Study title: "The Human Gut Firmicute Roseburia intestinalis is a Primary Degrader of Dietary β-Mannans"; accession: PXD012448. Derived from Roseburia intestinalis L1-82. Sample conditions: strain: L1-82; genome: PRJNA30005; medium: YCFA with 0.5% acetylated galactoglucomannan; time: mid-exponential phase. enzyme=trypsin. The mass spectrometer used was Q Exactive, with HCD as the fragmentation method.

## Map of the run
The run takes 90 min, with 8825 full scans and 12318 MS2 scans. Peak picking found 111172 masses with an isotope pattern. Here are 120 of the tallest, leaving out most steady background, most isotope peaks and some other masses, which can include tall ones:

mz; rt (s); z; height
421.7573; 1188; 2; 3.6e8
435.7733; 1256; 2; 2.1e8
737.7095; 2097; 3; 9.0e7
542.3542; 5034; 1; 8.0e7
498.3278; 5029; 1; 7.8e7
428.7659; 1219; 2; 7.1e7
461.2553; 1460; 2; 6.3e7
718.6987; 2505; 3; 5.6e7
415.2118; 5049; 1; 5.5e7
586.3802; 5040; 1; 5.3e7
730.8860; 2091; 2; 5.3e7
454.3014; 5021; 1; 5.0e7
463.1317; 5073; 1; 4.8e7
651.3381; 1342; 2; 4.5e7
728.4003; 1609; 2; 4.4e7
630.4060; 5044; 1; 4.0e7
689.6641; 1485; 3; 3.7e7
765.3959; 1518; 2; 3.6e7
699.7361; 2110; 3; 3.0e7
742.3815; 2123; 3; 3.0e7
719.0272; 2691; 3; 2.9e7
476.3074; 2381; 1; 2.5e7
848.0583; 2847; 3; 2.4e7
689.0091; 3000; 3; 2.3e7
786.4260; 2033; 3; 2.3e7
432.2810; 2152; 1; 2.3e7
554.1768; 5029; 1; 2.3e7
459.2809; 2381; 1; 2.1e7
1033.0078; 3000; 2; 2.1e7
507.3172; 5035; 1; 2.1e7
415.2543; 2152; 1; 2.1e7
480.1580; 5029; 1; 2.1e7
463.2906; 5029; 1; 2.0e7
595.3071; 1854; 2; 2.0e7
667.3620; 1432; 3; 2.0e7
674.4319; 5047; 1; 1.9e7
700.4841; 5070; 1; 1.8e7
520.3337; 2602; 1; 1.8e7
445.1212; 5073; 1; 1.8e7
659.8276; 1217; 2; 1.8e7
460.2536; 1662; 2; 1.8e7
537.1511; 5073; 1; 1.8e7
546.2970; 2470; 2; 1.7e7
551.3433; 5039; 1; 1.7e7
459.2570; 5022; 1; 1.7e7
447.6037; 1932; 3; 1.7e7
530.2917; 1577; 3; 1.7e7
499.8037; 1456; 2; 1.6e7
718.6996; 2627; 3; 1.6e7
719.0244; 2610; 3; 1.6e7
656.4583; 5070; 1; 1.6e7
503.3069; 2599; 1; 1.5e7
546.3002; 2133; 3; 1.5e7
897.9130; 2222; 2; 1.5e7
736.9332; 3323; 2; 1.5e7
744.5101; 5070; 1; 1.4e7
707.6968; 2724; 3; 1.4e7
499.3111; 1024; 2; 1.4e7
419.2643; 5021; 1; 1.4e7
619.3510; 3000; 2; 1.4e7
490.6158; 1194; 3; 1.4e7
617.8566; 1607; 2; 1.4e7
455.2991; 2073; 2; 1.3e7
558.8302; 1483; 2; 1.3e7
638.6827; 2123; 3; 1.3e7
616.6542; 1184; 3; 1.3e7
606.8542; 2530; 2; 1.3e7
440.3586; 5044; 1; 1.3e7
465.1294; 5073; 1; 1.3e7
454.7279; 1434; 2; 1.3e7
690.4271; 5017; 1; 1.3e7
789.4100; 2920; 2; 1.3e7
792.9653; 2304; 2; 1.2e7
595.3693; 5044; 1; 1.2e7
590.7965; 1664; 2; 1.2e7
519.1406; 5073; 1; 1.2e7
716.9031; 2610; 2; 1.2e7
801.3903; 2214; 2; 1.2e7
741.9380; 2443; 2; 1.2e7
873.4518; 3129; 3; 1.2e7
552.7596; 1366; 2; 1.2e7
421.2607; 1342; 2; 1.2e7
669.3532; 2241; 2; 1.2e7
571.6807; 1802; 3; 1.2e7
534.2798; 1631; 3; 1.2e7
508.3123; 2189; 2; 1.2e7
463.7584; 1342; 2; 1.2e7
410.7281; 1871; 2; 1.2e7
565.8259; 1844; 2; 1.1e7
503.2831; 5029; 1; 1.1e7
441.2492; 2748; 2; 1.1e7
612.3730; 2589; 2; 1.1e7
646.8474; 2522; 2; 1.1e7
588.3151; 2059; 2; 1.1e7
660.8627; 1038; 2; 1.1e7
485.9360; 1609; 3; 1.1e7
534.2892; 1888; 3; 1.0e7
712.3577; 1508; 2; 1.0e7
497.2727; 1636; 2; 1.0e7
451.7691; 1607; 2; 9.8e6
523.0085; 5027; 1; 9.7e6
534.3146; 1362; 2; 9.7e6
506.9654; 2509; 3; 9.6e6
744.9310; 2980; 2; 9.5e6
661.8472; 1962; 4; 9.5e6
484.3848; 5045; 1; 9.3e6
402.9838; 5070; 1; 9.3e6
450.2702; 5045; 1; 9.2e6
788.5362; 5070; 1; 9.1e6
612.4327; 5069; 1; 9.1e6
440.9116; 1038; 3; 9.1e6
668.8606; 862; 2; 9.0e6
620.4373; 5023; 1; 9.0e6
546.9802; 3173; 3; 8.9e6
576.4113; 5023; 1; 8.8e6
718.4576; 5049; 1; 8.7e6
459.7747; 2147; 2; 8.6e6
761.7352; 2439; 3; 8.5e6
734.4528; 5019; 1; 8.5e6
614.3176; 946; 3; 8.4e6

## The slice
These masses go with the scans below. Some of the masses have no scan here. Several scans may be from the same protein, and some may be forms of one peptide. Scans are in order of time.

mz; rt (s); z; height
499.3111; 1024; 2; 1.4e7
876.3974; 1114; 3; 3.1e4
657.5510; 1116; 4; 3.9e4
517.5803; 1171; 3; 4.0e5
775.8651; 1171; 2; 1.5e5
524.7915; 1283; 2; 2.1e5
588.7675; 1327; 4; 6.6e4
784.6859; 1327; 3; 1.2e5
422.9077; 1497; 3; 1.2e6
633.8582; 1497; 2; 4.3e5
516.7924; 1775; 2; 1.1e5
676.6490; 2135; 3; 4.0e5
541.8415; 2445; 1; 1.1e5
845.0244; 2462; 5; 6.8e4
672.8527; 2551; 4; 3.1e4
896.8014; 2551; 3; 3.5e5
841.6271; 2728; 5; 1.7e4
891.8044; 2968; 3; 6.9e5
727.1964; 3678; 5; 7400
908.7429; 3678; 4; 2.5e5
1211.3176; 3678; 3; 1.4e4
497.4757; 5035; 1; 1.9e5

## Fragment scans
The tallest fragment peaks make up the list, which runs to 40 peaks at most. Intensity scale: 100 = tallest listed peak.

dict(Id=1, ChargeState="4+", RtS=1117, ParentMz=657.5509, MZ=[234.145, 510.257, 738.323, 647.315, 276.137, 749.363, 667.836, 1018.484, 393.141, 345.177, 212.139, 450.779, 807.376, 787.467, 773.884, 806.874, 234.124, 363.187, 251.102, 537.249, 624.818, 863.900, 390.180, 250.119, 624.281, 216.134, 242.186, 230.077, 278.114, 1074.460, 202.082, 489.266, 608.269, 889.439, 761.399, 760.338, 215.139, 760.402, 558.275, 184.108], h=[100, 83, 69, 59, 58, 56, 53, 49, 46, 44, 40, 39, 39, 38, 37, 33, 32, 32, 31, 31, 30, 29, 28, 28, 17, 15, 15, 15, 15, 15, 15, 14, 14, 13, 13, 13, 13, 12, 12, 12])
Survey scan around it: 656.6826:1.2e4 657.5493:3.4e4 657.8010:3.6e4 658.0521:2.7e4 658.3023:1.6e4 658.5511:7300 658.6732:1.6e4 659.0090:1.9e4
Best match: M(ox)KNFSNYNDYSTKEELHFESK
ID confidence: confident
Other contenders: none
Explained peaks: y2 = 234.145 | y4 = 510.257 | b6 = 738.323 | y5 = 647.315 | b2 = 276.137 | y12^2 = 749.363 | y11^2 = 667.836 | y8 = 1018.484 | internal-YND = 393.141 | y3-18 = 345.177 | b2-64 = 212.139 | y13^2 M+1 = 807.376 | y13^2 = 806.874 | y3 = 363.187 | internal-YS = 251.102 | b4 = 537.249 | y14^2 = 863.900 | b3 = 390.180 | internal-NY-28 = 250.119 | b5 = 624.281 | y2-18 = 216.134 | internal-ND = 230.077 | internal-NY = 278.114 | internal-SN = 202.082 | y7 = 889.439 | y6 = 760.402

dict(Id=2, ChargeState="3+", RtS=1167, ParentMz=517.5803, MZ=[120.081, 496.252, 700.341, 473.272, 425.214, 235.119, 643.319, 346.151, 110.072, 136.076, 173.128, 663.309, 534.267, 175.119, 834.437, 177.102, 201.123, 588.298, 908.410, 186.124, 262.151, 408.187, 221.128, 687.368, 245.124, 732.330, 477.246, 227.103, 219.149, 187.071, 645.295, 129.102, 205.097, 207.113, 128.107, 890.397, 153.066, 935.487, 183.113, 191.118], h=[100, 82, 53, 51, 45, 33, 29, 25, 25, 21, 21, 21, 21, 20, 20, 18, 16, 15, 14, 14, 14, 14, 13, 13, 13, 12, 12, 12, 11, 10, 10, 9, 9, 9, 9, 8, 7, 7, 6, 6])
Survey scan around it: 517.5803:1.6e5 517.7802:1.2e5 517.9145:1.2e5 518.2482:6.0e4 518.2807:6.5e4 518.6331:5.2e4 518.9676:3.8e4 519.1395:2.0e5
Best match: HPELGESTGFAYSR
ID confidence: confident
Other contenders: none
Explained peaks: imm(F) = 120.081 | y4 = 496.252 | y6 = 700.341 | y3 = 425.214 | b2 = 235.119 | y5 = 643.319 | b3-18 = 346.151 | imm(H) = 110.072 | imm(Y) = 136.076 | b6 = 663.309 | b5 = 534.267 | y1 = 175.119 | internal-GF-28 = 177.102 | b9 = 908.410 | y2 = 262.151 | y3-17 = 408.187 | y2-17 = 245.124 | b7-18 = 732.330 | b4 = 477.246 | internal-PE = 227.103 | internal-GE = 187.071 | b12^2 = 645.295 | internal-GF = 205.097 | b9-18 = 890.397

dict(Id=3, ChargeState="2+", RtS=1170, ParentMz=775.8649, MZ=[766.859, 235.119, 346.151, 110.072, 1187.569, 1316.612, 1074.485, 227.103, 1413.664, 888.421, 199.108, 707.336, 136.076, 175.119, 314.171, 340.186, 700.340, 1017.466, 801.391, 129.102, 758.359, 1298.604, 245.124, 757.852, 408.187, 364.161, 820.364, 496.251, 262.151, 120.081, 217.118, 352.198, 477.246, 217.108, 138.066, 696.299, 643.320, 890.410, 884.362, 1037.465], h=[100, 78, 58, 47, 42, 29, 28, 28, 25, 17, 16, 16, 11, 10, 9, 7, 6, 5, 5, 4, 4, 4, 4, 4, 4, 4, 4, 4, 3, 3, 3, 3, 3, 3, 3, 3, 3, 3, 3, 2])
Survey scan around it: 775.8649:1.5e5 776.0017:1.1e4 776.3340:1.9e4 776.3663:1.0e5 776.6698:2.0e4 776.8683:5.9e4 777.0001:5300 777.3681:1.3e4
Same neutral mass as scan 2, at another charge and at about the same time. Recurring here: that scan's b2, b4, y1, y2, y4, y5 and y6.
Best match: HPELGESTGFAYSR
ID confidence: confident
Other contenders: none
Explained peaks: prec-18^2 = 766.859 | b2 = 235.119 | b3-18 = 346.151 | imm(H) = 110.072 | y11 = 1187.569 | y12 = 1316.612 | y10 = 1074.485 | internal-PE = 227.103 | y13 = 1413.664 | y8 = 888.421 | internal-PE-28 = 199.108 | y13^2 = 707.336 | imm(Y) = 136.076 | y1 = 175.119 | internal-PEL = 340.186 | y6 = 700.340 | y9 = 1017.466 | y7 = 801.391 | y12-18 = 1298.604 | y2-17 = 245.124 | y3-17 = 408.187 | b3 = 364.161 | y4 = 496.251 | y2 = 262.151 | imm(F) = 120.081 | b4 = 477.246 | b2-18 = 217.108 | y5 = 643.320 | b10-18 = 1037.465

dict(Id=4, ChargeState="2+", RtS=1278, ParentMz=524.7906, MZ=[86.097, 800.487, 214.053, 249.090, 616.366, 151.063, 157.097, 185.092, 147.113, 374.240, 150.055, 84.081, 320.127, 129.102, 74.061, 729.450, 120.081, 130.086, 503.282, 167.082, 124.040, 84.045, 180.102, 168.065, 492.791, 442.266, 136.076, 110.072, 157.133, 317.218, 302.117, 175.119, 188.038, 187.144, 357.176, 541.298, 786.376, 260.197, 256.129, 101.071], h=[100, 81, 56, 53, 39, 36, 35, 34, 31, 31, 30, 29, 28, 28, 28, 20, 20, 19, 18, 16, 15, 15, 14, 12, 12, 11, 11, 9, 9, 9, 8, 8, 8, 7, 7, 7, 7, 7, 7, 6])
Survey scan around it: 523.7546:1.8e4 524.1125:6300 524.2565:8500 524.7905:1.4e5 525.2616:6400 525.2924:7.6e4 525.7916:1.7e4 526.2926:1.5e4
Best match: TM(ox)AILEGGIK
ID confidence: confident
Other contenders: none
Explained peaks: imm(L/I) = 86.097 | y8 = 800.487 | b2 = 249.090 | y6 = 616.366 | b2-64 = 185.092 | y1 = 147.113 | y4 = 374.240 | imm(K-17) = 84.081 | b3 = 320.127 | y1-18 = 129.102 | a1 = 74.061 | y7 = 729.450 | y1-17 = 130.086 | y5 = 503.282 | imm(E-18) = 84.045 | prec-64^2 = 492.791 | y3 = 317.218 | b3-18 = 302.117 | internal-LEGG = 357.176 | y2 = 260.197 | b3-64 = 256.129

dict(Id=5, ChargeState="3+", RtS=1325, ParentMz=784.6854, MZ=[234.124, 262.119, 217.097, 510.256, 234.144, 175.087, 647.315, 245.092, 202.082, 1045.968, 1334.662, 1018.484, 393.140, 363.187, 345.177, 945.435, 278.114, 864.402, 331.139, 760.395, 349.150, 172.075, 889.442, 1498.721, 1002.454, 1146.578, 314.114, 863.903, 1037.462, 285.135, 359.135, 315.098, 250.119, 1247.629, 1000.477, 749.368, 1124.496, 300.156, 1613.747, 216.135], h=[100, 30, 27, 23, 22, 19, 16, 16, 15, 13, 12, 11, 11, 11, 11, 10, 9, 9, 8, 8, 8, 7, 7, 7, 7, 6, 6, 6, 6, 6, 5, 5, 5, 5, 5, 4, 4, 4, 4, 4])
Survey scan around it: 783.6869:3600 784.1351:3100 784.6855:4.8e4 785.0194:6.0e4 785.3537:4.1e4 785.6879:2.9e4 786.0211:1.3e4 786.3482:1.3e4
Relative to scan 1, the neutral mass is about 275.14 Da lighter. Recurring here: that scan's y3, y4, y5, y6, y7, y8, y12^2 and y14^2. Moved by the same mass: that scan's b5 to 349.150 (b3 here).
Best match: NFSNYNDYSTKEELHFESK
ID confidence: confident
Other contenders: none
Explained peaks: a2 = 234.124 | b2 = 262.119 | y4 = 510.256 | y2 = 234.144 | y5 = 647.315 | b2-17 = 245.092 | internal-SN = 202.082 | y17^2 = 1045.968 | y11 = 1334.662 | y8 = 1018.484 | internal-YND = 393.140 | y3 = 363.187 | y3-18 = 345.177 | y15^2 = 945.435 | internal-NY = 278.114 | y14^2 M+1 = 864.402 | b3-18 = 331.139 | y6 = 760.395 | b3 = 349.150 | y7 = 889.442 | y16^2 = 1002.454 | y9 = 1146.578 | y14^2 = 863.903 | y17-17^2 = 1037.462 | internal-HF = 285.135 | internal-NY-28 = 250.119 | y10 = 1247.629 | y8-18 = 1000.477 | y12^2 = 749.368 | y2-18 = 216.135

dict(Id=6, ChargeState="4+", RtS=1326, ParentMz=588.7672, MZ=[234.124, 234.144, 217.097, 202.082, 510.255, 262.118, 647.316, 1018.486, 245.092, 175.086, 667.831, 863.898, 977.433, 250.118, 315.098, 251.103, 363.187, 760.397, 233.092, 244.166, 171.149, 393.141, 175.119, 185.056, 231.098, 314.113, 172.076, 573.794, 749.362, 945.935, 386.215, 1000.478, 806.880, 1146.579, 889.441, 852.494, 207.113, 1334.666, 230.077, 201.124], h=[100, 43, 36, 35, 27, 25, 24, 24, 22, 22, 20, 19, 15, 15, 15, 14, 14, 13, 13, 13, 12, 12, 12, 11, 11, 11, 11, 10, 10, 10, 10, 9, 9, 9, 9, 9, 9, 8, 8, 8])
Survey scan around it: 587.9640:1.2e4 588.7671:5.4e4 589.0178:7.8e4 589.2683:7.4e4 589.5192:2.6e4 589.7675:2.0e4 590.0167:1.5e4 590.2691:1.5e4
Same neutral mass as scan 5, in a different charge state and at about the same time. The peaks in common include that scan's y5, y6, y7, y8, y9, y11, y12^2 and y14^2.
Best match: NFSNYNDYSTKEELHFESK
ID confidence: confident
Other contenders: none
Explained peaks: a2 = 234.124 | y2 = 234.144 | internal-SN = 202.082 | y4 = 510.255 | b2 = 262.118 | y5 = 647.316 | y8 = 1018.486 | b2-17 = 245.092 | y11^2 = 667.831 | y14^2 = 863.898 | internal-YS = 251.103 | y3 = 363.187 | y6 = 760.397 | internal-YS-18 = 233.092 | internal-YND = 393.141 | y9^2 = 573.794 | y12^2 = 749.362 | y8-18 = 1000.478 | y13^2 = 806.880 | y9 = 1146.579 | y7 = 889.441 | y11 = 1334.666 | internal-ND = 230.077

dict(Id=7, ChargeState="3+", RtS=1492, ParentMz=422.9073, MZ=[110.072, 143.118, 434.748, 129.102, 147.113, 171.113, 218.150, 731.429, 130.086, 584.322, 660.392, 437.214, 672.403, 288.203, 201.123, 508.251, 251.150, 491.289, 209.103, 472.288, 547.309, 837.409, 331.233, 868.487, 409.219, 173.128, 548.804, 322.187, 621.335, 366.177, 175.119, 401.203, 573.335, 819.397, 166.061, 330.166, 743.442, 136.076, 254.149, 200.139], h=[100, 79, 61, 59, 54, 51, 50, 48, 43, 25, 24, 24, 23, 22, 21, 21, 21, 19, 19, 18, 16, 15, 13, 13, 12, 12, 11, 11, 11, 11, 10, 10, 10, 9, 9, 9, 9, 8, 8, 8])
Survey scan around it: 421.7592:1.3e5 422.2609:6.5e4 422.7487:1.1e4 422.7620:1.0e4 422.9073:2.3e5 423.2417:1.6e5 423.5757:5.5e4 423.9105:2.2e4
Best match: VADIHALSEIAK
ID confidence: confident
Other contenders: none
Explained peaks: imm(H) = 110.072 | a2 = 143.118 | y8^2 = 434.748 | y1-18 = 129.102 | y1 = 147.113 | b2 = 171.113 | y2 = 218.150 | y7 = 731.429 | y1-17 = 130.086 | y11^2 = 584.322 | y6 = 660.392 | internal-ADIH = 437.214 | y2-17 = 201.123 | internal-IH = 251.150 | y9^2 = 491.289 | internal-HA = 209.103 | y5 = 547.309 | y3 = 331.233 | y8 = 868.487 | internal-HALS = 409.219 | y10^2 = 548.804 | y6-17^2 = 322.187 | internal-DIH = 366.177 | internal-ALSE = 401.203 | internal-LSE = 330.166 | y2-18 = 200.139

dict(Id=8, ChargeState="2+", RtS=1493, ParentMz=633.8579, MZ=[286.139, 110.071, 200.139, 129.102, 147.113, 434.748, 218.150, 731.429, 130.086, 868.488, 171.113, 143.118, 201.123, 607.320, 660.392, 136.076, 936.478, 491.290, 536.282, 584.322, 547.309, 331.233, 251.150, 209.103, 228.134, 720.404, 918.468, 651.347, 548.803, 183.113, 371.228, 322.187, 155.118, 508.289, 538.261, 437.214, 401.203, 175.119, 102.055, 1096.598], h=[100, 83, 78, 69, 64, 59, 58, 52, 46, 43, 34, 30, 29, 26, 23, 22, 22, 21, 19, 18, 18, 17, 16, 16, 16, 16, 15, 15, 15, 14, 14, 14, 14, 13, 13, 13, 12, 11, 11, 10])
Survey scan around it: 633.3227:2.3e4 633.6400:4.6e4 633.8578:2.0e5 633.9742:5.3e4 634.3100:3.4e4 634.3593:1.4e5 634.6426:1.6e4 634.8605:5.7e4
The same neutral mass as scan 7, at another charge and at about the same time. The peaks in common include that scan's y5, y6, y7, y8, y8^2, y9^2, y10^2 and y11^2.
Best match: VADIHALSEIAK
ID confidence: confident
Other contenders: none
Explained peaks: b3 = 286.139 | imm(H) = 110.071 | y2-18 = 200.139 | y1-18 = 129.102 | y1 = 147.113 | y8^2 = 434.748 | y2 = 218.150 | y7 = 731.429 | y1-17 = 130.086 | y8 = 868.488 | b2 = 171.113 | a2 = 143.118 | y2-17 = 201.123 | b6 = 607.320 | y6 = 660.392 | b9 = 936.478 | y9^2 = 491.290 | b5 = 536.282 | y11^2 = 584.322 | y5 = 547.309 | y3 = 331.233 | internal-IH = 251.150 | internal-HA = 209.103 | b7 = 720.404 | b9-18 = 918.468 | y10^2 = 548.803 | y6-17^2 = 322.187 | a5 = 508.289 | internal-ADIH = 437.214 | internal-ALSE = 401.203 | imm(E) = 102.055 | y10 = 1096.598

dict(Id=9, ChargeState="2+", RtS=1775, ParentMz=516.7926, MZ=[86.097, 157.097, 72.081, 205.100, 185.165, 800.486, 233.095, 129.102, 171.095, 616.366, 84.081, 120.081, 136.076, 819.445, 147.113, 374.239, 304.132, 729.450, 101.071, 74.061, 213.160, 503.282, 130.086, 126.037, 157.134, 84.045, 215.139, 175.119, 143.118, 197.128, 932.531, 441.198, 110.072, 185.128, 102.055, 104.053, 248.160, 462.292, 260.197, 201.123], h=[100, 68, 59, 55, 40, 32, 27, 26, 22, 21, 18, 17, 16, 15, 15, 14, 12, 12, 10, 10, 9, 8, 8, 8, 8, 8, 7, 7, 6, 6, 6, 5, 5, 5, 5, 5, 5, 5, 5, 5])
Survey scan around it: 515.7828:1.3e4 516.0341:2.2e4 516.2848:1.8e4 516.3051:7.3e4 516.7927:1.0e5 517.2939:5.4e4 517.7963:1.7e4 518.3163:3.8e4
Against scan 4, the neutral mass is about 16.00 Da lighter. The peaks in common include that scan's y1, y2, y4, y5, y6, y7 and y8. Moved by the same mass: that scan's b2 to 233.095, b3 to 304.132.
Best match: TMAILEGGIK
ID confidence: confident
Other contenders: none
Explained peaks: imm(L/I) = 86.097 | a2 = 205.100 | y8 = 800.486 | b2 = 233.095 | y1-18 = 129.102 | y6 = 616.366 | imm(K-17) = 84.081 | y1 = 147.113 | y4 = 374.239 | b3 = 304.132 | y7 = 729.450 | a1 = 74.061 | y5 = 503.282 | y1-17 = 130.086 | internal-AI-28 = 157.134 | imm(E-18) = 84.045 | internal-AI = 185.128 | imm(E) = 102.055 | imm(M) = 104.053 | y2 = 260.197

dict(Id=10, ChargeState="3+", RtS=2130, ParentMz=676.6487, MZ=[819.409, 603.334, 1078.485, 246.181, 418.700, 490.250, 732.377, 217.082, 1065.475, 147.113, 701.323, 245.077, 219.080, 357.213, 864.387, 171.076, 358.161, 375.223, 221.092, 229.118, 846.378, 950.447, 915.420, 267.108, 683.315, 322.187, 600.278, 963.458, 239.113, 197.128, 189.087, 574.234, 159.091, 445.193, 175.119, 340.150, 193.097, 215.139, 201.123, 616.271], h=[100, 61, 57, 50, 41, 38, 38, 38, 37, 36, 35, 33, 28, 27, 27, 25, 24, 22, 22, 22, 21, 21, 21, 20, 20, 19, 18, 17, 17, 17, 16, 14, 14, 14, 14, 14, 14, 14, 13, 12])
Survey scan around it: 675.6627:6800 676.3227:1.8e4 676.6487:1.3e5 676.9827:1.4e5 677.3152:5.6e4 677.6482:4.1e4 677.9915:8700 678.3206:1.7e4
Best match: YGIEHTYVDMSELDEVK
ID confidence: confident
Other contenders: none
Explained peaks: y7 = 819.409 | y5 = 603.334 | b9 = 1078.485 | y2 = 246.181 | y4 = 490.250 | y6 = 732.377 | internal-SE = 217.082 | y9 = 1065.475 | y1 = 147.113 | b6 = 701.323 | internal-DE = 245.077 | internal-MS = 219.080 | y3-18 = 357.213 | b7 = 864.387 | internal-ELD = 358.161 | y3 = 375.223 | b2 = 221.092 | internal-LD = 229.118 | b7-18 = 846.378 | y8 = 950.447 | internal-EH = 267.108 | b6-18 = 683.315 | b5 = 600.278 | b8 = 963.458 | internal-HT = 239.113 | internal-SE-28 = 189.087 | internal-SELD = 445.193 | internal-ELD-18 = 340.150 | a2 = 193.097 | internal-LD-28 = 201.123

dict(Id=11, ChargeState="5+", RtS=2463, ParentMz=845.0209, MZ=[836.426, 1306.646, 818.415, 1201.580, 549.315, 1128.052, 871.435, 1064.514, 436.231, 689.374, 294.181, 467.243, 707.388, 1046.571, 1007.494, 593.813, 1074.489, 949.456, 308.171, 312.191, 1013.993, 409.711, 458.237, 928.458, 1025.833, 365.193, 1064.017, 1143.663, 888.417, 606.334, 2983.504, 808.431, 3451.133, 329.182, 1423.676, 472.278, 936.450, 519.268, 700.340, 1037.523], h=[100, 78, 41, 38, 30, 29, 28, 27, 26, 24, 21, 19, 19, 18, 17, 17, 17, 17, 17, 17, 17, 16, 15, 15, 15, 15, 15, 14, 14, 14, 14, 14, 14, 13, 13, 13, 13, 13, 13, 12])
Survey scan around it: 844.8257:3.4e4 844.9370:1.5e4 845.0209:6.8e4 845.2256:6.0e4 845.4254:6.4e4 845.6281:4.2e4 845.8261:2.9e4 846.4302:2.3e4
Best match: AVHGALGTEPLTGAVSM(ox)PIFQTATFRHPELGESTGFAYSR selected as M+1
ID confidence: probable
Other contenders: none
Explained peaks: b9 = 836.426 | y23^2 = 1306.646 | b9-18 = 818.415 | y21^2 = 1201.580 | b6 = 549.315 | y20^2 = 1128.052 | y23^3 = 871.435 | y19^2 M+1 = 1064.514 | b5 = 436.231 | b8-18 = 689.374 | internal-PLT-18 = 294.181 | b10^2 = 467.243 | b8 = 707.388 | b11 = 1046.571 | b13-18^2 = 593.813 | y10 = 1074.489 | y25^3 = 949.456 | b3 = 308.171 | internal-PLT = 312.191 | b9-18^2 = 409.711 | b10-18^2 = 458.237 | b4 = 365.193 | y19^2 = 1064.017 | y8 = 888.417 | b7 = 606.334 | a9 = 808.431 | internal-TGAV = 329.182 | y25^2 = 1423.676 | y6 = 700.340

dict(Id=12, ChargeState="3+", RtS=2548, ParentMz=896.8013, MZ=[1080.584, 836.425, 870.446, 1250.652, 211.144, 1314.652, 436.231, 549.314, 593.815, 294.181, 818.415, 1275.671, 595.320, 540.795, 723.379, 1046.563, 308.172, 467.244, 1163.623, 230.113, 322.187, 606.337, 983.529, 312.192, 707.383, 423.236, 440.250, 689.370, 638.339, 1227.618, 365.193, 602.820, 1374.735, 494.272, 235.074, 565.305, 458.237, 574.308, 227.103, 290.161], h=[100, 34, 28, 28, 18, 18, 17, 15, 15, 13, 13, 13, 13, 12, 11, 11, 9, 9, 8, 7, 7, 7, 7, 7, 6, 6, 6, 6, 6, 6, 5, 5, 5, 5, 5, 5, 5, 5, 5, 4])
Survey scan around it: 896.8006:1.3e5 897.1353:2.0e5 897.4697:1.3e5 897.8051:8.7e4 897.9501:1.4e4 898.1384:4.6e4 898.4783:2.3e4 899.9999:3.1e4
Best match: AVHGALGTEPLTGAVSM(ox)PIFQTATFR
ID confidence: confident
Other contenders: none
Explained peaks: y9 = 1080.584 | b9 = 836.425 | y7 = 870.446 | y11-64 = 1250.652 | internal-PL = 211.144 | y11 = 1314.652 | b5 = 436.231 | b6 = 549.314 | b13-18^2 = 593.815 | internal-PLT-18 = 294.181 | b9-18 = 818.415 | b14 = 1275.671 | y5 = 595.320 | y9^2 = 540.795 | y6 = 723.379 | b11 = 1046.563 | b3 = 308.172 | b10^2 = 467.244 | y10-64 = 1163.623 | internal-QT = 230.113 | y2 = 322.187 | b7 = 606.337 | y8 = 983.529 | internal-PLT = 312.192 | b8 = 707.383 | y3 = 423.236 | internal-PLTGA = 440.250 | b8-18 = 689.370 | b14^2 = 638.339 | y10 = 1227.618 | b4 = 365.193 | b13^2 = 602.820 | b15 = 1374.735 | y4 = 494.272 | internal-SM(ox) = 235.074 | b12-18^2 = 565.305 | b10-18^2 = 458.237 | b12^2 = 574.308 | internal-EP = 227.103 | b3-18 = 290.161

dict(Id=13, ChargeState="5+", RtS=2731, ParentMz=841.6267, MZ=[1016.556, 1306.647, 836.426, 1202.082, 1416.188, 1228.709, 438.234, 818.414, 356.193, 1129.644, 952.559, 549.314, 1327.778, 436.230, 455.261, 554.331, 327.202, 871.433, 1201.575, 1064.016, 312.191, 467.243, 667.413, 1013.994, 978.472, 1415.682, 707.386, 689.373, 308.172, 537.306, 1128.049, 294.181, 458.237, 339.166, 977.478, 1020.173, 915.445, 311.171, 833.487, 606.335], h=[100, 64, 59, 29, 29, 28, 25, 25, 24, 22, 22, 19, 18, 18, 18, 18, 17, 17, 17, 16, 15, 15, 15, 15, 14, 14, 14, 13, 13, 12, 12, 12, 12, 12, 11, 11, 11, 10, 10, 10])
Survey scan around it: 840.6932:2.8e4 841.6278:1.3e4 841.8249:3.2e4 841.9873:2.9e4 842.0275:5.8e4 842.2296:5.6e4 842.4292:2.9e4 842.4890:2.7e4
Compared with scan 12, the neutral mass is about 1515.72 Da heavier. Shared peaks include that scan's b3, b5, b6, b7, b8, b9 and b10^2.
Best match: AVHGALGTEPLTGAVSMPIFQTATFRHPELGESTGFAYSR
ID confidence: probable
Other contenders: none
Explained peaks: y23^2 = 1306.647 | b9 = 836.426 | y21^2 M+1 = 1202.082 | y25^2 M+1 = 1416.188 | b9-18 = 818.414 | b6 = 549.314 | b5 = 436.230 | y23^3 = 871.433 | y21^2 = 1201.575 | y19^2 = 1064.016 | internal-PLT = 312.191 | b10^2 = 467.243 | y25^2 = 1415.682 | b8 = 707.386 | b8-18 = 689.373 | b3 = 308.172 | y20^2 = 1128.049 | internal-PLT-18 = 294.181 | b10-18^2 = 458.237 | b7 = 606.335

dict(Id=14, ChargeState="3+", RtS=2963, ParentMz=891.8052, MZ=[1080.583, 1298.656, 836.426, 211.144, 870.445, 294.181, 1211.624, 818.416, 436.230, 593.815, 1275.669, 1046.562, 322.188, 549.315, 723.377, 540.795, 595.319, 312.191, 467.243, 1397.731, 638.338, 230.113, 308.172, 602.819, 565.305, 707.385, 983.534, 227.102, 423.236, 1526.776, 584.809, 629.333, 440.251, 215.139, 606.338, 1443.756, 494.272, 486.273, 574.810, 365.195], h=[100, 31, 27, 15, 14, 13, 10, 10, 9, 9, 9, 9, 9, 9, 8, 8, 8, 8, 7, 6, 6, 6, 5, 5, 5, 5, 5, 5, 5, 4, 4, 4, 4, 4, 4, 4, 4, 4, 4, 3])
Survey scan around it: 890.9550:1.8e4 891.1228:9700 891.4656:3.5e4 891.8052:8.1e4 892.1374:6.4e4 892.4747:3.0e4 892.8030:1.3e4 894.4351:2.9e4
Best match: AVHGALGTEPLTGAVSMPIFQTATFR selected as M+1
ID confidence: confident
Other contenders: none
Explained peaks: y9 = 1080.583 | y11 = 1298.656 | b9 = 836.426 | internal-PL = 211.144 | y7 = 870.445 | internal-PLT-18 = 294.181 | y10 = 1211.624 | b9-18 = 818.416 | b5 = 436.230 | b13-18^2 = 593.815 | b14 = 1275.669 | b11 = 1046.562 | y2 = 322.188 | b6 = 549.315 | y6 = 723.377 | y9^2 = 540.795 | y5 = 595.319 | internal-PLT = 312.191 | b10^2 = 467.243 | y12 = 1397.731 | b14^2 = 638.338 | internal-QT = 230.113 | b3 = 308.172 | b13^2 = 602.819 | b12-18^2 = 565.305 | b8 = 707.385 | y8 = 983.534 | internal-EP = 227.102 | y3 = 423.236 | b14-18^2 = 629.333 | internal-PLTGA = 440.251 | internal-LT = 215.139 | b7 = 606.338 | b16-18 = 1443.756 | y4 = 494.272 | internal-PIFQ = 486.273 | b4 = 365.195

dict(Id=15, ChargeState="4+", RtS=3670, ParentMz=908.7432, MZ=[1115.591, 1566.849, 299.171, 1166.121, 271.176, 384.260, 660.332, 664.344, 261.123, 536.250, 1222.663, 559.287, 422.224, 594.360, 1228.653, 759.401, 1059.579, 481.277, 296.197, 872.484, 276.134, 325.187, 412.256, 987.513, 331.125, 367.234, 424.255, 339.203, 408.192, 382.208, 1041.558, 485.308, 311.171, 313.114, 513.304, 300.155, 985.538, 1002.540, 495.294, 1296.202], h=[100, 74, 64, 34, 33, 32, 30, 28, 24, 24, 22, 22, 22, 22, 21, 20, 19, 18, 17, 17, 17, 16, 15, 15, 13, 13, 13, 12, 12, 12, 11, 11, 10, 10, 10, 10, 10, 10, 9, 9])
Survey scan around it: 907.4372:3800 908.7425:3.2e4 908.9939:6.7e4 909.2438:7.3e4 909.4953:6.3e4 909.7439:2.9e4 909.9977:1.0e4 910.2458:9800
Best match: GIGALTVVDNTFLTPYFQKPLQLGADIVTHSSTK
ID confidence: probable
Other contenders: none
Explained peaks: y15 = 1566.849 | b4 = 299.171 | y21^2 = 1166.121 | a4 = 271.176 | a5 = 384.260 | y6 = 660.332 | internal-PYFQK = 664.344 | internal-PY = 261.123 | internal-PYFQ = 536.250 | y22^2 = 1222.663 | y5 = 559.287 | y4 = 422.224 | b7-18 = 594.360 | y12 = 1228.653 | y7 = 759.401 | y8 = 872.484 | internal-FQ = 276.134 | b5 = 412.256 | y9 = 987.513 | internal-DNT = 331.125 | internal-PLQ = 339.203 | internal-PYF = 408.192 | b11 = 1041.558 | a6 = 485.308 | internal-DNT-18 = 313.114 | b6 = 513.304 | internal-ADI = 300.155 | y18^2 = 985.538 | b6-18 = 495.294 | y23^2 = 1296.202

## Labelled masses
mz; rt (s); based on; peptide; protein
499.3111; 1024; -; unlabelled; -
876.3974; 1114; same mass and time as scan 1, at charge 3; M(ox)KNFSNYNDYSTKEELHFESK; mccB
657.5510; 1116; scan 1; M(ox)KNFSNYNDYSTKEELHFESK; mccB
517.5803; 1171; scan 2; HPELGESTGFAYSR; mccB
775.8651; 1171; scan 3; HPELGESTGFAYSR; mccB
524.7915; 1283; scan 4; TM(ox)AILEGGIK; mccB
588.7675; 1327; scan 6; NFSNYNDYSTKEELHFESK; mccB
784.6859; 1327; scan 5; NFSNYNDYSTKEELHFESK; mccB
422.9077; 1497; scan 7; VADIHALSEIAK; mccB
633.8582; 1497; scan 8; VADIHALSEIAK; mccB
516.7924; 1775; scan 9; TMAILEGGIK; mccB
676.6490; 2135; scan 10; YGIEHTYVDMSELDEVK; mccB
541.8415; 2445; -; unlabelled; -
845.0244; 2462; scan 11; AVHGALGTEPLTGAVSM(ox)PIFQTATFRHPELGESTGFAYSR selected as M+1; mccB
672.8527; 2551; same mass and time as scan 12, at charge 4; AVHGALGTEPLTGAVSM(ox)PIFQTATFR; mccB
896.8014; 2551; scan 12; AVHGALGTEPLTGAVSM(ox)PIFQTATFR; mccB
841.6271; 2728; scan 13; AVHGALGTEPLTGAVSMPIFQTATFRHPELGESTGFAYSR; mccB
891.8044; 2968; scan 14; AVHGALGTEPLTGAVSMPIFQTATFR selected as M+1; mccB
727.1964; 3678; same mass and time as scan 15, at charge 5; GIGALTVVDNTFLTPYFQKPLQLGADIVTHSSTK; mccB
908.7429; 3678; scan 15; GIGALTVVDNTFLTPYFQKPLQLGADIVTHSSTK; mccB
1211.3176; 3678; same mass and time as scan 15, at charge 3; GIGALTVVDNTFLTPYFQKPLQLGADIVTHSSTK; mccB
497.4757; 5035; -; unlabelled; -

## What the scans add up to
- Scans 1, 2, 3, 4, 5, 6, 7, 8, 9, 10, 11, 12, 13, 14 and 15: 9 peptides of Cys/Met metabolism PLP-dependent enzyme (mccB, C7GD73). These scans cover residues 1-61, 73-82, 127-143 and 165-210 of its 394 residues.